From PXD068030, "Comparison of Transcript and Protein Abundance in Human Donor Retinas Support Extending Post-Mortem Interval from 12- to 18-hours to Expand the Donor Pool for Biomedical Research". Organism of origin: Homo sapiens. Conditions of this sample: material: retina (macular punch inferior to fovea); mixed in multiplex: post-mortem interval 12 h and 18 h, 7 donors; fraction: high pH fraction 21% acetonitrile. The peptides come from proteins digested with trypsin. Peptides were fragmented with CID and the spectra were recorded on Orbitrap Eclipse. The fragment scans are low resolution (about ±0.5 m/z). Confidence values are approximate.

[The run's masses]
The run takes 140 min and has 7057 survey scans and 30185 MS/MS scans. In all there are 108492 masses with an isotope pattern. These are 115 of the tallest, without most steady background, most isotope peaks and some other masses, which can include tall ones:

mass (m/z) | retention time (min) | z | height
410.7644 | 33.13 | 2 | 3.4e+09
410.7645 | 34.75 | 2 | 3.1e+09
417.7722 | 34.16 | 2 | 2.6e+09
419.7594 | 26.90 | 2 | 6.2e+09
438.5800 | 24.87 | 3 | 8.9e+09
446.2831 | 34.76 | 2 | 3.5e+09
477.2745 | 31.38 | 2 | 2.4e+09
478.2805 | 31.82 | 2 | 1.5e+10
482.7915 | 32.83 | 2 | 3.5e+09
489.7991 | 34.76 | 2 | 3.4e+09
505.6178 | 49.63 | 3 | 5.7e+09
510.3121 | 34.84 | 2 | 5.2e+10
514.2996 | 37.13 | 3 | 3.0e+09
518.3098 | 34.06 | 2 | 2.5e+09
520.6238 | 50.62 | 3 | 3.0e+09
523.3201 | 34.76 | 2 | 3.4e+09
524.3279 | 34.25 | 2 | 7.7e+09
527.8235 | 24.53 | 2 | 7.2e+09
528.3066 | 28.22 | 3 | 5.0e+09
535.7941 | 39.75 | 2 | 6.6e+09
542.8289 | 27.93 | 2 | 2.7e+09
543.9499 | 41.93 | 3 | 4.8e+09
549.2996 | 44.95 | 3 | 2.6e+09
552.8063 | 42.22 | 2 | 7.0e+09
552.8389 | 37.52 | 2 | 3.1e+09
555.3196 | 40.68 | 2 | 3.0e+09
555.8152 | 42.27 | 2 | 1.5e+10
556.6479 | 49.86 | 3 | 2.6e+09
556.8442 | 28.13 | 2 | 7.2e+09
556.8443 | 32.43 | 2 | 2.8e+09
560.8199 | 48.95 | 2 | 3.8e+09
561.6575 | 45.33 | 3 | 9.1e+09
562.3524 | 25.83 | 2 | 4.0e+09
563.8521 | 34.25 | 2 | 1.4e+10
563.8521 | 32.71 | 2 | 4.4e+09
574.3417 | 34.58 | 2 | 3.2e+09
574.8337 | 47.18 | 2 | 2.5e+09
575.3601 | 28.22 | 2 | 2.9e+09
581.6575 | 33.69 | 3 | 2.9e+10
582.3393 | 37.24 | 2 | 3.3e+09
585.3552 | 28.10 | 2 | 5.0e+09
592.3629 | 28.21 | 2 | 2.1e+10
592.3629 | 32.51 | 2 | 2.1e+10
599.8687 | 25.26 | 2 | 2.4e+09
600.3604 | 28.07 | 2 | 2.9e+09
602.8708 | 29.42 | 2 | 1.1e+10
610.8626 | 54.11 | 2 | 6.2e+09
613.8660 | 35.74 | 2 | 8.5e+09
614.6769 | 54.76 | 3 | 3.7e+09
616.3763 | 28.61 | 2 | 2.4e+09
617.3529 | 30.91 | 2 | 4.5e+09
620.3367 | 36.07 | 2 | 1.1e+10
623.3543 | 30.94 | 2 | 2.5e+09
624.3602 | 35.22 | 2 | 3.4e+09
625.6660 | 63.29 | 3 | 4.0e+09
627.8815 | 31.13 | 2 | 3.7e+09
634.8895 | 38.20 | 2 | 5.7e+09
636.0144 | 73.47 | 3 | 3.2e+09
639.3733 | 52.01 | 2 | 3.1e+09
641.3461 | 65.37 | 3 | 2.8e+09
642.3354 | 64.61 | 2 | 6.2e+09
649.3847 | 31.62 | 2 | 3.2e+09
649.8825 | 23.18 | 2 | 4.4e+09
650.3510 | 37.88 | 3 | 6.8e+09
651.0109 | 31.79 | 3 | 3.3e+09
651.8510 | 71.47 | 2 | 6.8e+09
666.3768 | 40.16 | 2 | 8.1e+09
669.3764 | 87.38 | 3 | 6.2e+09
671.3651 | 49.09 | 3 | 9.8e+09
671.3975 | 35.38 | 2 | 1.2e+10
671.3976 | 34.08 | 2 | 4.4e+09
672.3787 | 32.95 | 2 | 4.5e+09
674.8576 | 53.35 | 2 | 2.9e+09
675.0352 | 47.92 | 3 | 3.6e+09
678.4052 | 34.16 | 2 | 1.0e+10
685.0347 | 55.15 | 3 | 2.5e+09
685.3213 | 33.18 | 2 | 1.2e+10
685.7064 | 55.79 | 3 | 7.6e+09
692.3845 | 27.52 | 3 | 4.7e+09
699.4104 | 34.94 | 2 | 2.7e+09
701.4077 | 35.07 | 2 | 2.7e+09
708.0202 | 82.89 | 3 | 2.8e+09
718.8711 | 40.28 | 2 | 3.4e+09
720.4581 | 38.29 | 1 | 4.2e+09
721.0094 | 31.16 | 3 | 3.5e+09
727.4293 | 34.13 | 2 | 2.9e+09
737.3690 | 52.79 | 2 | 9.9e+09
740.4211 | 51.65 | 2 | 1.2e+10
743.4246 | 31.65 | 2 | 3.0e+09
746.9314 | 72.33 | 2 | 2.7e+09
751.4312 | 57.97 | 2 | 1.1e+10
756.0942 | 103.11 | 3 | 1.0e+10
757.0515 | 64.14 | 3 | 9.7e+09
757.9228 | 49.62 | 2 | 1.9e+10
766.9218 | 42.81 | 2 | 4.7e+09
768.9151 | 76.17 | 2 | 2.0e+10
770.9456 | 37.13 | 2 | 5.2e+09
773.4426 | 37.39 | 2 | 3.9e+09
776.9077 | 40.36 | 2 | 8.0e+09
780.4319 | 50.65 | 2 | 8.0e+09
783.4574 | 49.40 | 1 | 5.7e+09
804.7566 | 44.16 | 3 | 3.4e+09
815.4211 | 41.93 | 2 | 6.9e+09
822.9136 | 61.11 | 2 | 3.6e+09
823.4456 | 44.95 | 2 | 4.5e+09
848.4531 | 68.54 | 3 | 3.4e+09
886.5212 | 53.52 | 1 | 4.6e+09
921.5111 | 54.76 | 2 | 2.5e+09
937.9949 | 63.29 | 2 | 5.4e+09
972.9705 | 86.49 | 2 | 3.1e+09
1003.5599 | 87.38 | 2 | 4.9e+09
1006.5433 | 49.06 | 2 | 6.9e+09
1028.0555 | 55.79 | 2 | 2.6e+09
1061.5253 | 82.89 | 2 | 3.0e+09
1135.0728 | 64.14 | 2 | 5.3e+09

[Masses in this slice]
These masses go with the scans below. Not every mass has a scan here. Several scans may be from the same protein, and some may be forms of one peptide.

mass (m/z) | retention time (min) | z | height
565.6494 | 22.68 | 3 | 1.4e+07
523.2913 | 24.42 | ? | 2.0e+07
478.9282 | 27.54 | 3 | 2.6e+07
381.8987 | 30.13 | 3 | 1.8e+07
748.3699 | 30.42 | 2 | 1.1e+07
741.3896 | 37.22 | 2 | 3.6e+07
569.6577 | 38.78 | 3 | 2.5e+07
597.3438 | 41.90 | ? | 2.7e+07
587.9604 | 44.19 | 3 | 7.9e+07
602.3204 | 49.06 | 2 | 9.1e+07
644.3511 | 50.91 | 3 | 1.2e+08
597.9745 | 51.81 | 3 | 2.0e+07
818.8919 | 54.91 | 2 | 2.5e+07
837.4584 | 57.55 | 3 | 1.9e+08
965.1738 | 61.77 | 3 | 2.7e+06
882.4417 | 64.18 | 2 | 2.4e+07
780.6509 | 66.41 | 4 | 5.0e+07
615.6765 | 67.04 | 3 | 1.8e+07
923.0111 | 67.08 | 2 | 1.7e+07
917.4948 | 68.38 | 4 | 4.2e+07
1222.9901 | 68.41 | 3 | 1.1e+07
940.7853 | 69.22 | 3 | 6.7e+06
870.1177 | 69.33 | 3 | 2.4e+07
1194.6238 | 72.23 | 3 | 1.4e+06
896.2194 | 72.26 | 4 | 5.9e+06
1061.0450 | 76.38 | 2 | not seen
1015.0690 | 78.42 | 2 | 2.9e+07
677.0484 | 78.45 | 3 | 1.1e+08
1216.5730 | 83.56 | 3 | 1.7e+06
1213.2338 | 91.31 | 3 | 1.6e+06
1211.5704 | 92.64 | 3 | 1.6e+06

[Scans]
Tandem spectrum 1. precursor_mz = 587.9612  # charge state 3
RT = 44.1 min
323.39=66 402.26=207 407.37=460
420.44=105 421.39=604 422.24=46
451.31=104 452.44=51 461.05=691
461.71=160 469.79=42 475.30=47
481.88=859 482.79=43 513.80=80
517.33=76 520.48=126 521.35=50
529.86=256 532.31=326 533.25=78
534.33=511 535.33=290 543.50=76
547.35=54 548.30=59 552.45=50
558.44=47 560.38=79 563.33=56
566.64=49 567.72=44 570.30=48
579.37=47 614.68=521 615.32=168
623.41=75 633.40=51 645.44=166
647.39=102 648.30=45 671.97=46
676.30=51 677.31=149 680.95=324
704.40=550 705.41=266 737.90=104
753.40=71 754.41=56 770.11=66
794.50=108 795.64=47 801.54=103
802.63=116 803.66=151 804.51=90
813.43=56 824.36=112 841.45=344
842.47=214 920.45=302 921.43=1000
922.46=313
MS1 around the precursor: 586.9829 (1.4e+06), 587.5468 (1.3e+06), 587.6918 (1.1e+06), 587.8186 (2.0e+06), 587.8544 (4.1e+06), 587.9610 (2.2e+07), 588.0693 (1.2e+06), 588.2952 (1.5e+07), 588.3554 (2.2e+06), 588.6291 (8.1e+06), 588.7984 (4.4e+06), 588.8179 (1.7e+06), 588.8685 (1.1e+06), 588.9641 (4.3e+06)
Ranked matches: {"(+304.21)-NDLGHPFC(+57.02)N(+0.98)NLR": 0.98}
Matched peaks: y7 921.43; y7(2+) or b6-H2O(2+) 461.05; b5(2+) 421.39; b4 704.40; y10(2+) 614.68; b2 534.33; b5 841.45; b9(2+) 680.95; y7 isotope 922.46; b4 isotope 705.41; y8(2+) 529.86; b5 isotope 842.47; y3 402.26; y5 677.31; y6 824.36; b11(2+) 794.50; b10(2+) 737.90; b3 647.39; y4 517.33; b8(2+) 623.41; y9(2+) 558.44; b3 isotope 648.30; b6(2+) 469.79

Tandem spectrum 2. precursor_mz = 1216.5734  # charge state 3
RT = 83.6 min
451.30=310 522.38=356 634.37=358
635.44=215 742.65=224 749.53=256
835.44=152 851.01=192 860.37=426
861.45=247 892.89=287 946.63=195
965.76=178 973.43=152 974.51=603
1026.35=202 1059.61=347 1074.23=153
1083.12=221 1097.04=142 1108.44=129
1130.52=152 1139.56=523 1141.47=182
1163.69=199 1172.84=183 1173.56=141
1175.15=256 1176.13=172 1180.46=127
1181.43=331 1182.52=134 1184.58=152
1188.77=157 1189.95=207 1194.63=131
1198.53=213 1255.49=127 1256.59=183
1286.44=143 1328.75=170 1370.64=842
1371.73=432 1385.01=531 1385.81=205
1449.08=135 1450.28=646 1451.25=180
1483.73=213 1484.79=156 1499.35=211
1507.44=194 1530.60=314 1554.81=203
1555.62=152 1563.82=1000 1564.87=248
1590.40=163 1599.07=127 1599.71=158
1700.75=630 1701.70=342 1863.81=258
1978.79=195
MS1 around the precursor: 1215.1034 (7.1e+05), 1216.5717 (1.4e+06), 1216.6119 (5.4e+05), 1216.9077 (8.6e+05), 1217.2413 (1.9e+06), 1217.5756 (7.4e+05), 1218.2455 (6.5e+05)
Ranked matches: {"(+304.21)-TLDPDDM(+15.99)VYC(+57.02)GIYDNALDN(+0.98)DNYNLAK(+304.21)": 0.75, "(+304.21)-TLDPDDM(+15.99)VYC(+57.02)GIYDN(+0.98)ALDNDNYNLAK(+304.21)": 0.15}
The fragments leave the site open.
Matched peaks for the first candidate: b24(2+) 1563.82; b9 1370.64; b22(2+) 1450.28; b12 1700.75; y14(2+) 974.51; b3 634.37; y2 522.38; y16(2+) 1059.61; b12 isotope 1701.70; b10 1530.60; y1 451.30; y13(2+) 892.89; b13 1863.81; y4 749.53; y3 635.44; b24-H2O(2+) 1554.81; b14 1978.79; b23(2+) or y23(2+) 1507.44; b12(2+) 851.01; y8 1256.59; y7 1141.47; b25-H2O(2+) 1590.40; y10 1484.79; y12(2+) 835.44; b7 1108.44; b25(2+) 1599.07

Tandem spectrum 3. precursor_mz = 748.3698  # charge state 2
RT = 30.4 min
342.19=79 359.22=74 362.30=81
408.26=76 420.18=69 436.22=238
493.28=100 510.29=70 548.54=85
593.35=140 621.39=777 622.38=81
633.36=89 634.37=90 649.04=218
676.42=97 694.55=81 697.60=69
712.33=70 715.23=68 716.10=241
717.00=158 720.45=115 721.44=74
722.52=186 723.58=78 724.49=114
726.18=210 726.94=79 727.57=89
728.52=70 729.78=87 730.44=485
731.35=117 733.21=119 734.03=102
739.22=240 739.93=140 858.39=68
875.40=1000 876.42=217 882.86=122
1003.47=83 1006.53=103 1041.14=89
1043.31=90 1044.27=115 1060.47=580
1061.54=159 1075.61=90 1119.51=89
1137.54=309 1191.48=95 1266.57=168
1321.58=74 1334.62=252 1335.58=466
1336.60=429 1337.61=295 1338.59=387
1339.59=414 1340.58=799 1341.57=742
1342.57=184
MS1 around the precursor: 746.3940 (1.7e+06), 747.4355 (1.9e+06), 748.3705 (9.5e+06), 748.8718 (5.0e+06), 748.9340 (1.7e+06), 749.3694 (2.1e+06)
Ranked matches: {"(+304.21)-MGQPGSGSMPSR": 0.99}
Matched peaks: y9 875.40; b3 621.39; y11 1060.47; b9 1137.54; precursor-H2O(2+) 739.22; b1 436.22; y9 isotope 876.42; y11 isotope 1061.54; a3 593.35; b8 1006.53; b2 493.28; y6 634.37; b9-H2O 1119.51; y10 1003.47; b3 isotope 622.38; y3-NH3 342.19; a1 408.26; b11 1321.58; y3 359.22; y9-NH3 858.39

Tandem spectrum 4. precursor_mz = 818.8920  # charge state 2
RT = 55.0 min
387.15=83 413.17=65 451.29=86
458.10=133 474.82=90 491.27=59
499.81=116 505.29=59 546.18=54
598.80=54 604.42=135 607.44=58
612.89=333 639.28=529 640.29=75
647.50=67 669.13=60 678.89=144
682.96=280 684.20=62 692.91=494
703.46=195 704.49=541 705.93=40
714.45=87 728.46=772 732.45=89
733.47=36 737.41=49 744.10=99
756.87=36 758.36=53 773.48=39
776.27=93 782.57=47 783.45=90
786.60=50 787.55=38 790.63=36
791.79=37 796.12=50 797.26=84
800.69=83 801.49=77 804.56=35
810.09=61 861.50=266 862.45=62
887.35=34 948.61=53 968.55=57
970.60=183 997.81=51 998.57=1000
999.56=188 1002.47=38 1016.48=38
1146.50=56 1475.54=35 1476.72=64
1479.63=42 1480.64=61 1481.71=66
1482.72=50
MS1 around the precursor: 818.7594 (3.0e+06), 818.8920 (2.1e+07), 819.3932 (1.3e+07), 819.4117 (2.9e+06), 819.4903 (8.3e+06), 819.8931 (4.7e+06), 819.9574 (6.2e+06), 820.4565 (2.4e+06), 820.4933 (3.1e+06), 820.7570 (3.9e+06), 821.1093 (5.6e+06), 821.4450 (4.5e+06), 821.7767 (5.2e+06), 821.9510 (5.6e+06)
Ranked matches: {"(+304.21)-WIQEHPEC(+57.02)AY": 0.99}
Matched peaks: b5 998.57; b9(2+) 728.46; a3 704.49; y5 639.28; b8(2+) 692.91; b7(2+) 612.89; b4 861.50; b5 isotope 999.56; a5 970.60; b2 604.42; b5(2+) 499.81; y6 776.27; b3 732.45; b3-H2O 714.45; y5 isotope 640.29; y3 413.17; b4 isotope 862.45; precursor-H2O(2+) 810.09; b1 491.27; y9 1146.50; y6-H2O 758.36; y8-NH3 1016.48; b3 isotope 733.47; y7-H2O 887.35

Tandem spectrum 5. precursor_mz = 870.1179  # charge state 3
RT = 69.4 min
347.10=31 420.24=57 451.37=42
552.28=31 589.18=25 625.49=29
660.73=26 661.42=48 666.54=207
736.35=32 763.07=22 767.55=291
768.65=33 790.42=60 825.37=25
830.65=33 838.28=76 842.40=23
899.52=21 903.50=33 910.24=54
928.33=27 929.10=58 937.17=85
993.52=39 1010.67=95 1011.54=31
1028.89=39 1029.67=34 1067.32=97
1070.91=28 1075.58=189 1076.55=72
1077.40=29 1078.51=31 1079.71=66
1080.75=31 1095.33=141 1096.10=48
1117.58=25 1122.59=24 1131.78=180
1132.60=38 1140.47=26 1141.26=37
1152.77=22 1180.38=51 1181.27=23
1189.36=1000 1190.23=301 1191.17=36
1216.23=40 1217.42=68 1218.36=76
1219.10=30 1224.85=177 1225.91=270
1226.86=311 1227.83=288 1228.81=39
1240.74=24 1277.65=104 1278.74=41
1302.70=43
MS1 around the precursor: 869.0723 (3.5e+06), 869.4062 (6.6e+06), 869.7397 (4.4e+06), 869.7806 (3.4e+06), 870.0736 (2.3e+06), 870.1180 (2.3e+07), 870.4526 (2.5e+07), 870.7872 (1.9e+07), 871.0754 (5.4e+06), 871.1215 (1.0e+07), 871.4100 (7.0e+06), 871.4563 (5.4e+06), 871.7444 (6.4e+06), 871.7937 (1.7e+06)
Ranked matches: {"(+304.21)-DLQELGDSDK(+304.21)YFIEDGR": 0.99}
Matched peaks: b15(2+) 1189.36; y10(2+) 767.55; y8(2+) 666.54; b7 1075.58; b14(2+) 1131.78; y16(2+) 1095.33; b9 1277.65; b13(2+) 1067.32; b12(2+) 1010.67; b11(2+) 937.17; b7 isotope 1076.55; b4 790.42; b1 420.24; b3 661.42; b9 isotope 1278.74; b5 903.50; y6 736.35; y3 347.10; y5 589.18; y7 899.52

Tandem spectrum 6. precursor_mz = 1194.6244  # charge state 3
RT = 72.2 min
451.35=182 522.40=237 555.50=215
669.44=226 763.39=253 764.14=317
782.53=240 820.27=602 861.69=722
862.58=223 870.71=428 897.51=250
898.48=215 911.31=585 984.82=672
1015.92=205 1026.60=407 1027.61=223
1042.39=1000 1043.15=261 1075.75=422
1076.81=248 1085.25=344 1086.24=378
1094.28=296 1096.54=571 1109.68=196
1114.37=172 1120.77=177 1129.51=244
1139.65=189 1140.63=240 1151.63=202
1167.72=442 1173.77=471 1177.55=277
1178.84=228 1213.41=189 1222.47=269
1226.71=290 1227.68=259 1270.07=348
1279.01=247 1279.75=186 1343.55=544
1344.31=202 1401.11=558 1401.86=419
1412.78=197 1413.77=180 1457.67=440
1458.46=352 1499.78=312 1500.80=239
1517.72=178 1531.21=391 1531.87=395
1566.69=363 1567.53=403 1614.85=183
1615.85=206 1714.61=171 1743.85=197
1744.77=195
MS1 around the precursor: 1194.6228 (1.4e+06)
Ranked matches: {"(+304.21)-K(+304.21)QEDSVTELTVEDSGESLEDLM(+15.99)AK(+304.21)": 0.99}
Matched peaks: b13(2+) 1042.39; b12(2+) 984.82; b9(2+) 820.27; b20(2+) 1401.11; b19(2+) 1343.55; b21(2+) 1457.67; b10(2+) 870.71; y6 1026.60; b22(2+) 1531.21; b23(2+) 1566.69; y11 1499.78; y8 1226.71; b17(2+) 1222.47; y8 isotope 1227.68; b8(2+) 763.39; y5 897.51; b18(2+) 1279.01; y4 782.53; y11 isotope 1500.80; y2 522.40; b16(2+) 1178.84; y3 669.44; y6 isotope 1027.61; b4(2+) 555.50; y12 isotope 1615.85; y10 1412.78; y13 1743.85; b4 1109.68; y13 isotope 1744.77; y7 1139.65; y12 1614.85; y1 451.35; y10 isotope 1413.77; b15(2+) 1114.37

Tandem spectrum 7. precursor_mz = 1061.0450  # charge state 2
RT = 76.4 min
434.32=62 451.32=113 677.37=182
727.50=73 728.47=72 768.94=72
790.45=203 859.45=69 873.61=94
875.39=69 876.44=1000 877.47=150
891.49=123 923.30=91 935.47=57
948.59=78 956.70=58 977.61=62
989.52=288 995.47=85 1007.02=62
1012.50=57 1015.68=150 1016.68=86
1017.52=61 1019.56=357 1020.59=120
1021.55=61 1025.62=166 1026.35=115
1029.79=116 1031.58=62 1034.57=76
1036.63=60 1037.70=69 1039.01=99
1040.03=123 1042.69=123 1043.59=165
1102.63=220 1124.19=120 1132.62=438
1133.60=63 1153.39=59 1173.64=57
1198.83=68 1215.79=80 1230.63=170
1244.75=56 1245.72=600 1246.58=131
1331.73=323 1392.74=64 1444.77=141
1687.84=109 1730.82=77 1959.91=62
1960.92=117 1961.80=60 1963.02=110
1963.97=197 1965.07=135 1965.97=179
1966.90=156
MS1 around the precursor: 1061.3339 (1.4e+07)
Ranked matches: {"(+304.21)-ENEITGALLPC(+57.02)LDESR": 0.99}
Matched peaks: y7 876.44; b9 1245.72; b8 1132.62; b7 1019.56; y12 1331.73; y8 989.52; y9 1102.63; b4 790.45; b3 677.37; y11 1230.63; y7 isotope 877.47; y13 1444.77; b9 isotope 1246.58; b5 891.49; b7 isotope 1020.59; y15 1687.84; b5-H2O 873.61; b6 948.59; b13 1730.82; y7-NH3 859.45; b8 isotope 1133.60; b1 434.32; y10 1173.64

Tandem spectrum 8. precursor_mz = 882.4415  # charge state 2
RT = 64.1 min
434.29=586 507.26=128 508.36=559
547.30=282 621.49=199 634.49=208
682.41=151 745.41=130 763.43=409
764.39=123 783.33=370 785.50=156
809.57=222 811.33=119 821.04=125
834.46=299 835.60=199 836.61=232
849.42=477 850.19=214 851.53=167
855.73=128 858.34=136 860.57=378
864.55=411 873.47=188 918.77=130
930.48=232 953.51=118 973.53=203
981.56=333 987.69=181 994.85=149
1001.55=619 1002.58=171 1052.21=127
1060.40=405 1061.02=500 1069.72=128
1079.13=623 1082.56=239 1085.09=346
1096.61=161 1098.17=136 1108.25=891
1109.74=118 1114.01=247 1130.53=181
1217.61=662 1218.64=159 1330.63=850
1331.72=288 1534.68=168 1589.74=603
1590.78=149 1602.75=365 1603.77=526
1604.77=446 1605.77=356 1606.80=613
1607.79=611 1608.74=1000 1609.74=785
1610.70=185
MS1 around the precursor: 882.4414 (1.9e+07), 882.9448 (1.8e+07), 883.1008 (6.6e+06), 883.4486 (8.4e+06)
Ranked matches: {"(+304.21)-EISEAFTSTGFDR": 0.99}
Matched peaks: y12 1330.63; y11 1217.61; y9 1001.55; b12 1589.74; b1 434.29; b4 763.43; y7 783.33; b6 981.56; b5 834.46; y12 isotope 1331.72; b2 547.30; b7 1082.56; y8 930.48; b3 634.49; b5 isotope 835.60; precursor-H2O(2+) 873.47; y10 1130.53; y9 isotope 1002.58; y11 isotope 1218.64; y6 682.41; b12 isotope 1590.78; b4-H2O 745.41; b4 isotope 764.39; a6 953.51

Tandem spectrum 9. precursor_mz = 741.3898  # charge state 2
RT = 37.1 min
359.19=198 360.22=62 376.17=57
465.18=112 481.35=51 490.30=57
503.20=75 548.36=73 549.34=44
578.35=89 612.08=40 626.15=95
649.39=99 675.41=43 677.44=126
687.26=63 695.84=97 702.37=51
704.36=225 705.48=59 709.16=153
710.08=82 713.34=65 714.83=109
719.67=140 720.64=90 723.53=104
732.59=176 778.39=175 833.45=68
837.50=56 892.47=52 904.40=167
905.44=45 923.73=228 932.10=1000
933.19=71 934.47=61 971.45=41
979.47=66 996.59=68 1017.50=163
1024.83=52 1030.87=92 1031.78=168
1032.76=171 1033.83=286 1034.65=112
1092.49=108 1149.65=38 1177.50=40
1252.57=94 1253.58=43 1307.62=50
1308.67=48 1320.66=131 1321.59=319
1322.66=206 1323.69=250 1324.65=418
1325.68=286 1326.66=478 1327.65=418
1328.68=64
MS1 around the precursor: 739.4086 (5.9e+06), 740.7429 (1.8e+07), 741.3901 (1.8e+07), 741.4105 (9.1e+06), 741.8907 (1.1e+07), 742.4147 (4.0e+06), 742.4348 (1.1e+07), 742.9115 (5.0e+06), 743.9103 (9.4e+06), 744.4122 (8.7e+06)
Ranked matches: {"(+304.21)-C(+57.02)LAENSLGSAR": 0.90}
Matched peaks: y7 704.36; precursor-H2O(2+) 732.59; b4 778.39; y9 904.40; y10 1017.50; b1 465.18; b7 1092.49; b3 649.39; b2 578.35; y5 503.20; y8 833.45; b6 979.47; y7-NH3 687.26; y7 isotope 705.48; b5 892.47; b10 1307.62; b10 isotope 1308.67; y9 isotope 905.44; b8 1149.65

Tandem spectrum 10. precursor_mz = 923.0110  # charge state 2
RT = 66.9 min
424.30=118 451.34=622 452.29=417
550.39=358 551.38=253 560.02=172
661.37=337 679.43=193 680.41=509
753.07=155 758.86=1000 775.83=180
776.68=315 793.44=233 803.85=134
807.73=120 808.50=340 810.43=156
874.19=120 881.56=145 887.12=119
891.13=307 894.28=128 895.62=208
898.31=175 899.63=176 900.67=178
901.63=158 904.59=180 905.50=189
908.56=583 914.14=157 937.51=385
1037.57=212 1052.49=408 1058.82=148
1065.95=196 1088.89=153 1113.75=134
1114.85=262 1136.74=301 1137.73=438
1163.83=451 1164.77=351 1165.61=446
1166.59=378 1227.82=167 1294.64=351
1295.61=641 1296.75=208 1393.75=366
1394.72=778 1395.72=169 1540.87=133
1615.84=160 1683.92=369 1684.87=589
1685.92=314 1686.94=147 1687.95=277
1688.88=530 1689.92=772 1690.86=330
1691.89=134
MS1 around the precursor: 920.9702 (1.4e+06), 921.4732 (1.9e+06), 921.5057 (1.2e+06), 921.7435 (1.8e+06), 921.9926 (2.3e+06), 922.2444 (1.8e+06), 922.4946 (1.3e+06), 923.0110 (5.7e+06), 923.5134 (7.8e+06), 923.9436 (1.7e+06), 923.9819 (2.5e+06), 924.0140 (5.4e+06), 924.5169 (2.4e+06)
Ranked matches: {"(+304.21)-FVELDEEEVK(+304.21)": 0.99}
Matched peaks: b9 1394.72; b8 1295.61; y1 451.34; b5 908.56; b3 680.41; y7 1165.61; y6 1052.49; y5 937.51; y9 1393.75; y2 550.39; y8 1294.64; y4 808.50; b2 551.38; b4 793.44; b6 1037.57; b8 isotope 1296.75; y3 679.43; b9 isotope 1395.72; precursor-H2O(2+) 914.14; a1 424.30

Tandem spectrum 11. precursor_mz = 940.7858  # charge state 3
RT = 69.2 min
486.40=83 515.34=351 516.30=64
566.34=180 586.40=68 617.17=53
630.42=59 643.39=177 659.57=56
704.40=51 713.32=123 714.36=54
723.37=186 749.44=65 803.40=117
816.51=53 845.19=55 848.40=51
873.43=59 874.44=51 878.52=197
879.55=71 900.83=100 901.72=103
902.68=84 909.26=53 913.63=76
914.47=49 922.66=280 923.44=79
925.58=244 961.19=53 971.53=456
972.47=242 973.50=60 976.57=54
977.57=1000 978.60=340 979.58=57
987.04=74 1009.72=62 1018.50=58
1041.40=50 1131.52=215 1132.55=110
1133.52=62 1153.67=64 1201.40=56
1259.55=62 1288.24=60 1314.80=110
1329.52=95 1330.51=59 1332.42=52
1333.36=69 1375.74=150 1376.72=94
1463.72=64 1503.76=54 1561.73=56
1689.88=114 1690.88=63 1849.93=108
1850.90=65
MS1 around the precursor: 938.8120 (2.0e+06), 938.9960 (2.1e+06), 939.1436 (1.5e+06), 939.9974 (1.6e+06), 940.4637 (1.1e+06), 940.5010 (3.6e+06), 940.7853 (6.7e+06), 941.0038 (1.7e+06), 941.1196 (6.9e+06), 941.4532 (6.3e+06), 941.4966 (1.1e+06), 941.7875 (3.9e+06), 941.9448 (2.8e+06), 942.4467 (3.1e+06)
Ranked matches: {"(+304.21)-PALYEVPDGEWQC(+57.02)PAC(+57.02)QPATAR": 0.99}
Matched peaks: b6 977.57; y9 971.53; y5 515.34; b6 isotope 978.60; y16(2+) 922.66; b13(2+) 925.58; y9 isotope 972.47; y10 1131.52; b5 878.52; y12(2+) 723.37; y10(2+) 566.34; y6 643.39; b10 1375.74; y7 803.40; b12 1689.88; b21-H2O(2+) 1314.80; y10 isotope 1132.55; b13 1849.93; b10 isotope 1376.72; y9(2+) 486.40; b5 isotope 879.55; b3 586.40; b13 isotope 1850.90; b4 749.44; y5 isotope 516.30; b17(2+) 1153.67; b12 isotope 1690.88; y11 1259.55; b15(2+) 1009.72; b20(2+) 1288.24; y11(2+) 630.42; b11 1561.73; y14(2+) 816.51

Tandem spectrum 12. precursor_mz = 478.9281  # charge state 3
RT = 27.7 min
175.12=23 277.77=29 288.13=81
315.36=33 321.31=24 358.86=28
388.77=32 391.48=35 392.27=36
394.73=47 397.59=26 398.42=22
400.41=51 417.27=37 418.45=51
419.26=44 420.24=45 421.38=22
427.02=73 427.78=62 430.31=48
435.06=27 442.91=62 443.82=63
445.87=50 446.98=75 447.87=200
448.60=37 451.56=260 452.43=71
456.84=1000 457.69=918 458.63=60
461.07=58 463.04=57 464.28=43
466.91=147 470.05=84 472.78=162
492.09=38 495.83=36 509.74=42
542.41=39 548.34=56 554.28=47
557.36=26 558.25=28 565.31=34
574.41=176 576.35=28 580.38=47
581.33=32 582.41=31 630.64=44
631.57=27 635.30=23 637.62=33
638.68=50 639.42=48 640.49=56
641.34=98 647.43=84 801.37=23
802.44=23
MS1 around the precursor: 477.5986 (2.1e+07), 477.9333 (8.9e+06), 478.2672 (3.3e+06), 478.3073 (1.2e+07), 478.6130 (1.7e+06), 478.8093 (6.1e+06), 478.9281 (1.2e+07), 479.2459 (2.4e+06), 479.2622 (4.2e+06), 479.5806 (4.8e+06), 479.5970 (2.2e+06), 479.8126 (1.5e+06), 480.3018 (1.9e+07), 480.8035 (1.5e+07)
Ranked matches: {"(+304.21)-LGTAM(+15.99)SHEIR": 0.99}
Matched peaks: b8(2+) 574.41; y5 641.34; b4 647.43; y2 288.13; a3 548.34; b1 418.45; y4 554.28; y3 417.27; b3 576.35; y1 175.12

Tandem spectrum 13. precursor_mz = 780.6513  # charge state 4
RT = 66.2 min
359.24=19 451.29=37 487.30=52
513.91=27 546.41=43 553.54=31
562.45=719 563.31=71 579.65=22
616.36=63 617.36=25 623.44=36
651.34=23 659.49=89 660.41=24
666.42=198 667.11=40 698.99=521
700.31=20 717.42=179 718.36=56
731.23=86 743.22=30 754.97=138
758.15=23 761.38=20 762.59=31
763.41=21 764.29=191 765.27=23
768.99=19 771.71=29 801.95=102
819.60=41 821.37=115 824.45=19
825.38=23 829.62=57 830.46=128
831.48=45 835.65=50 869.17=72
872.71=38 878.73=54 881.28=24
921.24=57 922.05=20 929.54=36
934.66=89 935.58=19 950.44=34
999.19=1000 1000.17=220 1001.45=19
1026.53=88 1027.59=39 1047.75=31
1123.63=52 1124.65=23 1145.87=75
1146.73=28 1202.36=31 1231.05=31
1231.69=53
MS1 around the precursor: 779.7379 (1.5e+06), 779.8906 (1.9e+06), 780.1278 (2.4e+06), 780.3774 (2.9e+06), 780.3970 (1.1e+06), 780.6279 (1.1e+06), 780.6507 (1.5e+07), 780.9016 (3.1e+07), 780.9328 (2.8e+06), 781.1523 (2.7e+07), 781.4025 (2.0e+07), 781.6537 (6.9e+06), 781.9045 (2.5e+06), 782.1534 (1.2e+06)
Ranked matches: {"(+304.21)-IQIPEEYEGHHVMEPPVITEQSPR": 0.99}
Matched peaks: b14(2+) 999.19; y10(2+) 562.45; b15(3+) 698.99; b14(3+) 666.42; b17(3+) 764.29; y6 717.42; y7 830.46; y21(3+) 821.37; b13(2+) 934.66; b3 659.49; y9 1026.53; b16(3+) 731.23; b12(2+) 869.17; y5 616.36; y6 isotope 718.36; y4 487.30; y10 1123.63; y7 isotope 831.48; b2 546.41; y9 isotope 1027.59; y8 929.54; b15(2+) 1047.75; y21(2+) 1231.05; y9(2+) 513.91; y5 isotope 617.36; b3 isotope 660.41; y10 isotope 1124.65; y3 359.24

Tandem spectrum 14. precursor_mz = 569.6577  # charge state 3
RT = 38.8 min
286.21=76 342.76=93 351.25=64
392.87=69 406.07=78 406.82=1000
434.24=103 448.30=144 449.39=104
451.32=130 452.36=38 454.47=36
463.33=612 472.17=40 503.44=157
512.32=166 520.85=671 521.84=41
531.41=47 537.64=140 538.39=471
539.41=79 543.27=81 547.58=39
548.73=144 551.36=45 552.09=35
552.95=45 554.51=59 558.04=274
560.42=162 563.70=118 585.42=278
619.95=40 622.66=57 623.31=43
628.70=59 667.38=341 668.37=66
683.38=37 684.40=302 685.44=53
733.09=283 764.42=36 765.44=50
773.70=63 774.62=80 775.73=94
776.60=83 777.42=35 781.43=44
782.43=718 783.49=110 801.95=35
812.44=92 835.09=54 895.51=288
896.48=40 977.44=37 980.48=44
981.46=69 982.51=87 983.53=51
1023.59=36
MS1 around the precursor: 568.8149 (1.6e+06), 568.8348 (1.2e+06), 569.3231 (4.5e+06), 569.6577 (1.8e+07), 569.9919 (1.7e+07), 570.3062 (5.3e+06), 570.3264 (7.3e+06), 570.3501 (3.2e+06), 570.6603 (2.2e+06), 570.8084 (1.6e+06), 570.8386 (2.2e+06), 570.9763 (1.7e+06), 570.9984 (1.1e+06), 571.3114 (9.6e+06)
Ranked matches: {"(+304.21)-EHIQLN(+0.98)ESK(+304.21)": 0.99}
Matched peaks: b4(2+) 406.82; y4 782.43; b6(2+) 520.85; b5(2+) 463.33; y2 538.39; y3 667.38; b3 684.40; y5 895.51; b7(2+) 585.42; y6-H2O(2+) 503.44; y5(2+) 448.30; y1 451.32; precursor-H2O(3+) 563.70; y4 isotope 783.49; b1 434.24; b3(2+) 342.76; b4 812.44; a2 543.27; y2 isotope 539.41; b2(2+) 286.21; y3 isotope 668.37; b3 isotope 685.44; y4-NH3 765.44; y5 isotope 896.48; y1 isotope 452.36; y6 1023.59; y4-H2O 764.42

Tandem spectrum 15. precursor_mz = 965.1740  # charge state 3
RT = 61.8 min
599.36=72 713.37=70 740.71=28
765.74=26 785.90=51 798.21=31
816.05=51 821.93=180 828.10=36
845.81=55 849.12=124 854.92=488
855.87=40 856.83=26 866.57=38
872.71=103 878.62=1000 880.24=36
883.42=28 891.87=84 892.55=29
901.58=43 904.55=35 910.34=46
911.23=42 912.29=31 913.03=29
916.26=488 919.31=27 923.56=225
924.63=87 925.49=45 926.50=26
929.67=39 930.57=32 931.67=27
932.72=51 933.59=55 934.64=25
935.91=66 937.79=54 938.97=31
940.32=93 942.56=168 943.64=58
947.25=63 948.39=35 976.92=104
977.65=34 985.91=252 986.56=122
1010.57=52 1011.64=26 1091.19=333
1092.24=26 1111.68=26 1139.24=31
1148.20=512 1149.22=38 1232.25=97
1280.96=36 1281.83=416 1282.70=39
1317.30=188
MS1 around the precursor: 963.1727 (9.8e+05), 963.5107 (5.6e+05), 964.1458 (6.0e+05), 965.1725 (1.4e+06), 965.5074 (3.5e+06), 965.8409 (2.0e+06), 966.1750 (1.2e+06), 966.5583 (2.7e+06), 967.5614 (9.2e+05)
Ranked matches: {"(+304.21)-EK(+304.21)EAAGGNDSSGATSPINPAVALE": 0.99}
Matched peaks: b18(2+) 1148.20; b21(2+) 1281.83; b17(2+) 1091.19; b15(2+) 985.91; y9 923.56; b22(2+) 1317.30; b14(2+) 942.56; b15-H2O(2+) 976.92; b20(2+) 1232.25; y9 isotope 924.63; b13(2+) 891.87; y6 599.36; y7 713.37; y10 1010.57; b2 866.57; y10 isotope 1011.64; y11 1111.68

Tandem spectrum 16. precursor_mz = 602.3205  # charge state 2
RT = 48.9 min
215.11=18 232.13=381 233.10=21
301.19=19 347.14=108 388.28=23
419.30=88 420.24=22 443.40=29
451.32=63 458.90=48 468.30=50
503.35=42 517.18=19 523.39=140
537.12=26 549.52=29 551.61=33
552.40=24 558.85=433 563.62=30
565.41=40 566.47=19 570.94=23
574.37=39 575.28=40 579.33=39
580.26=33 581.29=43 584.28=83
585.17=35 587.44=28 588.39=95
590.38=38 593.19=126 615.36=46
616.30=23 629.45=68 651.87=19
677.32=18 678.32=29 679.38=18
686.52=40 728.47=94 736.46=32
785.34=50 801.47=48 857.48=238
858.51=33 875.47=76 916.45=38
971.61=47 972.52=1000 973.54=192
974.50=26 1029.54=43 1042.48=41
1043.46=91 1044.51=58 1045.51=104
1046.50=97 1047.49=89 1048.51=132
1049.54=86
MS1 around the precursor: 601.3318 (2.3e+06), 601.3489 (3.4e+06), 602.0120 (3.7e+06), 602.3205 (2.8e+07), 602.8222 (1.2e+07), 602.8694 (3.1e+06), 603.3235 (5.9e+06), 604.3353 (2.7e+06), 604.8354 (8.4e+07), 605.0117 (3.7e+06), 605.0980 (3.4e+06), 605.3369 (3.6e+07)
Ranked matches: {"(+304.21)-YFIEDGR": 0.95}
Matched peaks: b5 972.52; y2 232.13; b4 857.48; b5 isotope 973.54; precursor-H2O(2+) 593.19; y3 347.14; b3 728.47; b1 468.30; b2 615.36; b6 1029.54; b4 isotope 858.51; y6 736.46; a2 587.44; b2 isotope 616.30; y2-NH3 215.11

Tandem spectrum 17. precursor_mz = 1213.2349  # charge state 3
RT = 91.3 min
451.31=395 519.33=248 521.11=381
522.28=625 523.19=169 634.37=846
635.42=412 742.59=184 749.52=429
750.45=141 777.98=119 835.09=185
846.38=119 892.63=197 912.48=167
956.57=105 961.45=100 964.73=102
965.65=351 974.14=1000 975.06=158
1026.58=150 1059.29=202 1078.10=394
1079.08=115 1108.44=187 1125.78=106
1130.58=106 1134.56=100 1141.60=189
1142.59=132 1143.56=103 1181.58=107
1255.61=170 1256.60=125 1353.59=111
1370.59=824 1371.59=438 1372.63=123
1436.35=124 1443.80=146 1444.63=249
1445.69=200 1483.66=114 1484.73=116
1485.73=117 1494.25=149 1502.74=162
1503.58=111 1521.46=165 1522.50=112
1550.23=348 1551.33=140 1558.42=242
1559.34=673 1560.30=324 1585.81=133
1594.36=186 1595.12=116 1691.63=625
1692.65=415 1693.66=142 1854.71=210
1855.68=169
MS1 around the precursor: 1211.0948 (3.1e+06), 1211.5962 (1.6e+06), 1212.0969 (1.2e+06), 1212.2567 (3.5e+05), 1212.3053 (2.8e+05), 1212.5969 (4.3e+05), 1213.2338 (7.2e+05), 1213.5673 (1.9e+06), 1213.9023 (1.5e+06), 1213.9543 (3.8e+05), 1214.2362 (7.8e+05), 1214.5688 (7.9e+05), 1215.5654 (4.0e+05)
Ranked matches: {"(+304.21)-TLDPDDM(+15.99)VYC(+47.98)GIYDNALDNDNYNLAK(+304.21)": 0.80}
Matched peaks: y14(2+) 974.14; b3 634.37; b9 or y9 1370.59; y2 522.28; b12 1691.63; y4 749.52; b12 isotope 1692.65; y3 635.42; y1 451.31; b16(2+) 1078.10; b2 519.33; b13 1854.71; y16(2+) 1059.29; y13(2+) 892.63; y7 1141.60; b7 1108.44; b25(2+) 1594.36; y12(2+) 835.09; y10(2+) 742.59; y8 1255.61; y2 isotope 523.19; b13 isotope 1855.68; y5 912.48; b10 1521.46; y23(2+) 1502.74; y6 1026.58; y4 isotope 750.45; y7 isotope 1142.59; y8 isotope 1256.60; y11(2+) 777.98; b5 846.38; y10 isotope 1484.73; y10 1483.66; b10 isotope 1522.50; y9-NH3 or b9-NH3 1353.59; b6 961.45; y17(2+) or b17(2+) 1134.56

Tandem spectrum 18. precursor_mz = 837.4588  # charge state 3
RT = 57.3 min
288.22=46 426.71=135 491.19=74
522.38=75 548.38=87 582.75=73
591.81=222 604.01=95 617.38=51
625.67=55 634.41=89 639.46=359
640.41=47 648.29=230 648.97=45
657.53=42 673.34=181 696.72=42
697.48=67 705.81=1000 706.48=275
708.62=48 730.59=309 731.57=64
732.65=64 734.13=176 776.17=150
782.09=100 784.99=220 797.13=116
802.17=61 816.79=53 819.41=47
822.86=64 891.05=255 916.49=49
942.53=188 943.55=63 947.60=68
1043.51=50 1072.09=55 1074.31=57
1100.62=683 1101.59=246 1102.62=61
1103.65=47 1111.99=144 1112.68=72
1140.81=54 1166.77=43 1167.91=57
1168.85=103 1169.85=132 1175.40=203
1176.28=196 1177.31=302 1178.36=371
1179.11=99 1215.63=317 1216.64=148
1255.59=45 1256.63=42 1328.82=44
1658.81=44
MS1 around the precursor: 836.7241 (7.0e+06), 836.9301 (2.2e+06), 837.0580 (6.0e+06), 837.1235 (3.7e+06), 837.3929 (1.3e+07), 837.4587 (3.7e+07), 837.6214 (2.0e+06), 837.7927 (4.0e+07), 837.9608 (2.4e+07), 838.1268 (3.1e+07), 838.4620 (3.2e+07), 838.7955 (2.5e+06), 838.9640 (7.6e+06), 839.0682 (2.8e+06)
Ranked matches: {"(+304.21)-K(+304.21)DENSIN(+0.98)GTPDITVEIR": 0.99}
Matched peaks: b7(2+) 705.81; y10 1100.62; b6-H2O(2+) 639.46; y11 1215.63; y6 730.59; b11(2+) 891.05; y10 isotope 1101.59; b6(2+) 648.29; b5(2+) 591.81; b9(2+) 784.99; y8 942.53; b9-H2O(2+) 776.17; y11 isotope 1216.64; b15(2+) 1111.99; b2(2+) 426.71; b16(2+) 1168.85; b4(2+) 548.38; y9(2+) 522.38; b12(2+) 947.60; y6 isotope 731.57; y8 isotope 943.55; y5 617.38; y9 1043.51; y13(2+) 708.62; y2 288.22; y15 1658.81; y12 1328.82

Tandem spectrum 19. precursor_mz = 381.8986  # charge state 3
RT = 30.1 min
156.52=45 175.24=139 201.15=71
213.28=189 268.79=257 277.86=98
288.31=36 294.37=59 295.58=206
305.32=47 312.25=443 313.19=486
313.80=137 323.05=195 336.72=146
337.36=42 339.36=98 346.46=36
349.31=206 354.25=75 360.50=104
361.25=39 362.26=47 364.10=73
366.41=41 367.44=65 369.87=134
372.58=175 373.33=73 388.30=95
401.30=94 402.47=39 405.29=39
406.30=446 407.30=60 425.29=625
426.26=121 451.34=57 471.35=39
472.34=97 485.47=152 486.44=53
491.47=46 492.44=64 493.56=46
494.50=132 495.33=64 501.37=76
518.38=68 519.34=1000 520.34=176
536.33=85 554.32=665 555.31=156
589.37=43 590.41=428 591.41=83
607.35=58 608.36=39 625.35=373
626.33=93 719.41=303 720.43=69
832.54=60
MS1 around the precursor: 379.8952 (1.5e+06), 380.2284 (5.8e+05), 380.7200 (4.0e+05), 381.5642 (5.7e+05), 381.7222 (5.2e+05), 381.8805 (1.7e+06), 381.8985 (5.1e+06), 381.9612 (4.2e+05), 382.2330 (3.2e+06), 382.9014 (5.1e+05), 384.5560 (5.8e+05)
Ranked matches: {"(+304.21)-TIAELHR": 0.65, "(+304.21)-TLAELHR": 0.30}
These differ only by I and L, which have the same mass.
Matched peaks for the first candidate: b2 519.34; y4 554.32; y3 425.29; y5(2+) 313.19; b1 406.30; y2 312.25; b3 590.41; y5 625.35; b4 719.41; y4-H2O(2+) 268.79; y3(2+) 213.28; b2 isotope 520.34; y4 isotope 555.31; b6(2+) 485.47; y1 175.24; y6(2+) 369.87; y3 isotope 426.26; b4(2+) 360.50; y4(2+) 277.86; y5 isotope 626.33; y4-H2O 536.33; b3 isotope 591.41; b2-H2O 501.37; b5 832.54; y5-H2O 607.35; a2 491.47

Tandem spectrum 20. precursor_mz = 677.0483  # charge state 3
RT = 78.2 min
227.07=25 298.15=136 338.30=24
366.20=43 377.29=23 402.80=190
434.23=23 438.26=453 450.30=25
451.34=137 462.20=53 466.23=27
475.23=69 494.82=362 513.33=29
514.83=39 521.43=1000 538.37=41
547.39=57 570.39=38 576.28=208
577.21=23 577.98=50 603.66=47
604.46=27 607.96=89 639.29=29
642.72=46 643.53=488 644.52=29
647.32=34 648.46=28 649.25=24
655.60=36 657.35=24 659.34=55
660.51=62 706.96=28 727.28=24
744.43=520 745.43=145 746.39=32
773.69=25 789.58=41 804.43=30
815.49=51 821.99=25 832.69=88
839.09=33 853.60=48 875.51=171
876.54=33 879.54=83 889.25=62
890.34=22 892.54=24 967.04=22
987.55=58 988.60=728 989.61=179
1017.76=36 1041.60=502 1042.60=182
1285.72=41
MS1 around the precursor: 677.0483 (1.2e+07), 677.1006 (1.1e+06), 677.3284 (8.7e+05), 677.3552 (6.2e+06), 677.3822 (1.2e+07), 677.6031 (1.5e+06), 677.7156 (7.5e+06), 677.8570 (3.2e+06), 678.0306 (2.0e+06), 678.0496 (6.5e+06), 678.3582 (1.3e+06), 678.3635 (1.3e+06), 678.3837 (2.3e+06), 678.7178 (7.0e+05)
Ranked matches: {"(+304.21)-ELQEALPEAPAPLLPH": 0.99}
Matched peaks: y10(2+) 521.43; b6 988.60; y7 744.43; y10 1041.60; b9(2+) 643.53; b5(2+) 438.26; b6(2+) 494.82; y5 576.28; b4(2+) 402.80; y10 isotope 1042.60; b6 isotope 989.61; b5 875.51; y7 isotope 745.43; b8(2+) 607.96; b13(2+) 832.69; b2 547.39; y8 815.49; y11(2+) 577.98; y3 366.20; b9 1285.72; y6 647.32; b5 isotope 876.54; b4 804.43; b1 434.23; y5 isotope 577.21

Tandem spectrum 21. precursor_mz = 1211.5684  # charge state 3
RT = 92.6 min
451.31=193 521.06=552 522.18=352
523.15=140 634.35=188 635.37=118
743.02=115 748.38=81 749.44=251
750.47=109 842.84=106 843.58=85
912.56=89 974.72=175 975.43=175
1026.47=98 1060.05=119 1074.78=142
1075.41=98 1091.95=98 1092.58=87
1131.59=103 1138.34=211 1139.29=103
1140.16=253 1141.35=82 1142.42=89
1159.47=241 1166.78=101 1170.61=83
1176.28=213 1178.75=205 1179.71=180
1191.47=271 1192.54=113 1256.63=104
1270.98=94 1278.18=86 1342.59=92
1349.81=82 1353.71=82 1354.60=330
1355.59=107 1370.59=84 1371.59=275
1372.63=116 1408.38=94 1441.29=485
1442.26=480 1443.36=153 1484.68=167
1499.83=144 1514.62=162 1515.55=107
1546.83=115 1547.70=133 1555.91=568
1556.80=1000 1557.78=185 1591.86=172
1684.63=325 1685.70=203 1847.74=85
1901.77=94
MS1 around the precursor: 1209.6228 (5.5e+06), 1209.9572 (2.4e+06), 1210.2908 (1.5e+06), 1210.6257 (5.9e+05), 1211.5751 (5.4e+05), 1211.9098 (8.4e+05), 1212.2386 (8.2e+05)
Ranked matches: {"(+304.21)-TLDPDDMVYC(+57.02)GIYDN(+0.98)ALDN(+0.98)DNYNLAK(+304.21)": 0.65, "(+304.21)-TLDPDDMVYC(+57.02)GIYDN(+0.98)ALDNDN(+0.98)YNLAK(+304.21)": 0.10}
The fragments leave the site open.
Matched peaks for the first candidate: y11 or b24(2+) 1555.91; b9 1354.60; b12 1684.63; y9 1371.59; b8 1191.47; y17(2+) 1140.16; y4 749.44; b12 isotope 1685.70; y1 451.31; b3 634.35; y14(2+) 975.43; b25(2+) 1591.86; y10 1484.68; b10 1514.62; b16(2+) 1074.78; y16(2+) 1060.05; y3 635.37; y9 isotope 1372.63; y10(2+) 743.02; b8 isotope 1192.54; y4 isotope 750.47; b9 isotope 1355.59; b10 isotope 1515.55; y8 1256.63; y6 1026.47; y19(2+) 1270.98; y5 912.56; b7 1092.58; b13 1847.74

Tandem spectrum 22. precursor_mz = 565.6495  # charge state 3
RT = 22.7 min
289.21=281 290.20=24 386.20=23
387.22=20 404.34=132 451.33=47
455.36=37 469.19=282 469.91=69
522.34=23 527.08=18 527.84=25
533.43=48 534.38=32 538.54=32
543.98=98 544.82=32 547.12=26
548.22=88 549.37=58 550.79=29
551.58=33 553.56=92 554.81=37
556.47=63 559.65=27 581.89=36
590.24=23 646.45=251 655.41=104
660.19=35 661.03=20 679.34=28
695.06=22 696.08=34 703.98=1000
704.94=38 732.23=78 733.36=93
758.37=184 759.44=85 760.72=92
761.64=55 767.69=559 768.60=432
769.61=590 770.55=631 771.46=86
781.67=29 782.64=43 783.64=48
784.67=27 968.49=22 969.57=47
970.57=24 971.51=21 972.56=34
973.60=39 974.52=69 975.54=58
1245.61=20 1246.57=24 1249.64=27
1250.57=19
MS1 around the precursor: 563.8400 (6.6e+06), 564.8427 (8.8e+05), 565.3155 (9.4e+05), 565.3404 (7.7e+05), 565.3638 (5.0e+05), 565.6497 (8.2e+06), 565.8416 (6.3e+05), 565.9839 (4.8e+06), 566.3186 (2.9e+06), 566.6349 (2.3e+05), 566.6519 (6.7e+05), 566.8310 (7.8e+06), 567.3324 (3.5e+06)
Ranked matches: {"(+304.21)-AK(+304.21)EPAGEN(+0.98)GGR": 0.99}
Matched peaks: b8(2+) 703.98; b3(2+) 469.19; y3 289.21; b7(2+) 646.45; y8 758.37; y4 404.34; b5(2+) 553.56; b10(2+) 760.72; y8 isotope 759.44; y5 533.43; b6(2+) 581.89; y6 590.24; y4-H2O 386.20

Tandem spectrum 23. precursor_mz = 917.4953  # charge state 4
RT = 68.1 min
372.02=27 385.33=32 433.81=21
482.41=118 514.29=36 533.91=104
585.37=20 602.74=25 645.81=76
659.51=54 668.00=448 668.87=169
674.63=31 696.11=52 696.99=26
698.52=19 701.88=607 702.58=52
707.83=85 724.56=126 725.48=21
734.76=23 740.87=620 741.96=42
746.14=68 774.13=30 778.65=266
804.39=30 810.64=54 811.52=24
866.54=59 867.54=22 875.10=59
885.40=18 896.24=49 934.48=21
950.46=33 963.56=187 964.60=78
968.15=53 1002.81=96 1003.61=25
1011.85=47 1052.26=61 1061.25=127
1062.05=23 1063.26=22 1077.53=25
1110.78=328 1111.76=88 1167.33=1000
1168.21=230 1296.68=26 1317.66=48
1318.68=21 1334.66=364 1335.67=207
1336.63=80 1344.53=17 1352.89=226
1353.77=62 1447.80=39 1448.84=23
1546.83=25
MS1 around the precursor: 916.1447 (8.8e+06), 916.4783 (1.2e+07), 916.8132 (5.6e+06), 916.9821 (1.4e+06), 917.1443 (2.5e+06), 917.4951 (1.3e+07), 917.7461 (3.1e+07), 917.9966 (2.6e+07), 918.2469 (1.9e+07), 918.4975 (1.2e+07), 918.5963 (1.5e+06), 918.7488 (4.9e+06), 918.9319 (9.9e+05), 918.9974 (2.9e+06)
Ranked matches: {"(+304.21)-ETVK(+304.21)PVEVEEGESVVLPC(+57.02)NPPPSAEPLR": 0.99}
Matched peaks: b16(2+) 1167.33; y12(2+) 668.00; y12 1334.66; b15(2+) 1110.78; b19(2+) 1352.89; y12 isotope 1335.67; y9 963.56; b14(2+) 1061.25; y13(2+) 724.56; y9(2+) 482.41; b4(2+) 533.91; b13-H2O(2+) 1002.81; y9 isotope 964.60; b8(2+) 746.14; y8 866.54; b10(2+) 875.10; b9(2+) 810.64; b12(2+) 968.15; y12-NH3 1317.66; y13 1447.80; y4 514.29; y14(2+) 774.13; y14 1546.83; y10 1077.53; y13 isotope 1448.84; y8 isotope 867.54; y8(2+) 433.81; y12-NH3 isotope 1318.68; y5 585.37

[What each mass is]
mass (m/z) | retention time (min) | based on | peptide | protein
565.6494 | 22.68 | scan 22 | (+304.21)-AK(+304.21)EPAGEN(+0.98)GGR | POR
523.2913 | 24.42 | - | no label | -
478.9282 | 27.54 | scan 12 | (+304.21)-LGTAM(+15.99)SHEIR | L1CAM
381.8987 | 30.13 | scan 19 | (+304.21)-TIAELHR (I or L uncertain) | PACSIN3 (or a close relative)
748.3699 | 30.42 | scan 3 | (+304.21)-MGQPGSGSMPSR | ATXN2
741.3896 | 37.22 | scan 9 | (+304.21)-C(+57.02)LAENSLGSAR | L1CAM
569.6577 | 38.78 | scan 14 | (+304.21)-EHIQLN(+0.98)ESK(+304.21) | AGL
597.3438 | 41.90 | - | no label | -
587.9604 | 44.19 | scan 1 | (+304.21)-NDLGHPFC(+57.02)N(+0.98)NLR | AGL
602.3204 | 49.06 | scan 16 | (+304.21)-YFIEDGR | L1CAM
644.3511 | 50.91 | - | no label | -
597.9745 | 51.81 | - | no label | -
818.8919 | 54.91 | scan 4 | (+304.21)-WIQEHPEC(+57.02)AY | AGL
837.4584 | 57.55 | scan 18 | (+304.21)-K(+304.21)DENSIN(+0.98)GTPDITVEIR | AGL
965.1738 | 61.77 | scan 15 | (+304.21)-EK(+304.21)EAAGGNDSSGATSPINPAVALE | L1CAM
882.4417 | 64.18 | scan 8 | (+304.21)-EISEAFTSTGFDR | BCL2L13
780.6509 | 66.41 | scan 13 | (+304.21)-IQIPEEYEGHHVMEPPVITEQSPR | L1CAM
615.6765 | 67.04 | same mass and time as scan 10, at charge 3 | (+304.21)-FVELDEEEVK(+304.21) | BCL2L13
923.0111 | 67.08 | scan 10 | (+304.21)-FVELDEEEVK(+304.21) | BCL2L13
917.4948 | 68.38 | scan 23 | (+304.21)-ETVK(+304.21)PVEVEEGESVVLPC(+57.02)NPPPSAEPLR | L1CAM
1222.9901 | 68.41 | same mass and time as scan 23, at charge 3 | (+304.21)-ETVK(+304.21)PVEVEEGESVVLPC(+57.02)NPPPSAEPLR | L1CAM
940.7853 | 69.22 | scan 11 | (+304.21)-PALYEVPDGEWQC(+57.02)PAC(+57.02)QPATAR | BAZ1B
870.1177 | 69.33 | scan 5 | (+304.21)-DLQELGDSDK(+304.21)YFIEDGR | L1CAM
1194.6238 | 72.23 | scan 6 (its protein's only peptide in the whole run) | (+304.21)-K(+304.21)QEDSVTELTVEDSGESLEDLM(+15.99)AK(+304.21) | UBA5 (rests on one peptide)
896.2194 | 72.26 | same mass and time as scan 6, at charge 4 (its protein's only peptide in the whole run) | (+304.21)-K(+304.21)QEDSVTELTVEDSGESLEDLM(+15.99)AK(+304.21) | UBA5 (rests on one peptide)
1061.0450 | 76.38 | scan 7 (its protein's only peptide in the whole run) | (+304.21)-ENEITGALLPC(+57.02)LDESR | SAMHD1 (rests on one peptide)
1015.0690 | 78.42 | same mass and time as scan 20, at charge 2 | (+304.21)-ELQEALPEAPAPLLPH | BCL2L13
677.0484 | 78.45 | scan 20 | (+304.21)-ELQEALPEAPAPLLPH | BCL2L13
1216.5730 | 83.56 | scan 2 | (+304.21)-TLDPDDM(+15.99)VYC(+57.02)GIYDNALDN(+0.98)DNYNLAK(+304.21) (site uncertain) | AGL
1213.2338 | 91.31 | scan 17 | (+304.21)-TLDPDDM(+15.99)VYC(+47.98)GIYDNALDNDNYNLAK(+304.21) (uncertain) | AGL, if the peptide is right
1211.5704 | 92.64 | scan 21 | (+304.21)-TLDPDDMVYC(+57.02)GIYDN(+0.98)ALDN(+0.98)DNYNLAK(+304.21) (uncertain) | AGL, if the peptide is right

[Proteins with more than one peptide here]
- Scans 1, 2, 4, 14 and 18: 5 peptides of Glycogen debranching enzyme (AGL, P35573). These scans cover residues 227-236, 791-816, 950-961 and 1416-1441 of its 1532 residues. Scans 17 and 21 may belong here too.
- Scans 5, 9, 12, 13, 15, 16 and 23: 7 peptides of Neural cell adhesion molecule L1 (L1CAM, P32004). These scans cover residues 20-43, 120-129, 141-168, 312-322, 559-575 and 1234-1257 of its 1257 residues.
- Scans 8, 10 and 20: 3 peptides of Bcl-2-like protein 13 (BCL2L13, Q9BXK5). These scans cover residues 73-85, 333-348 and 377-386 of its 485 residues.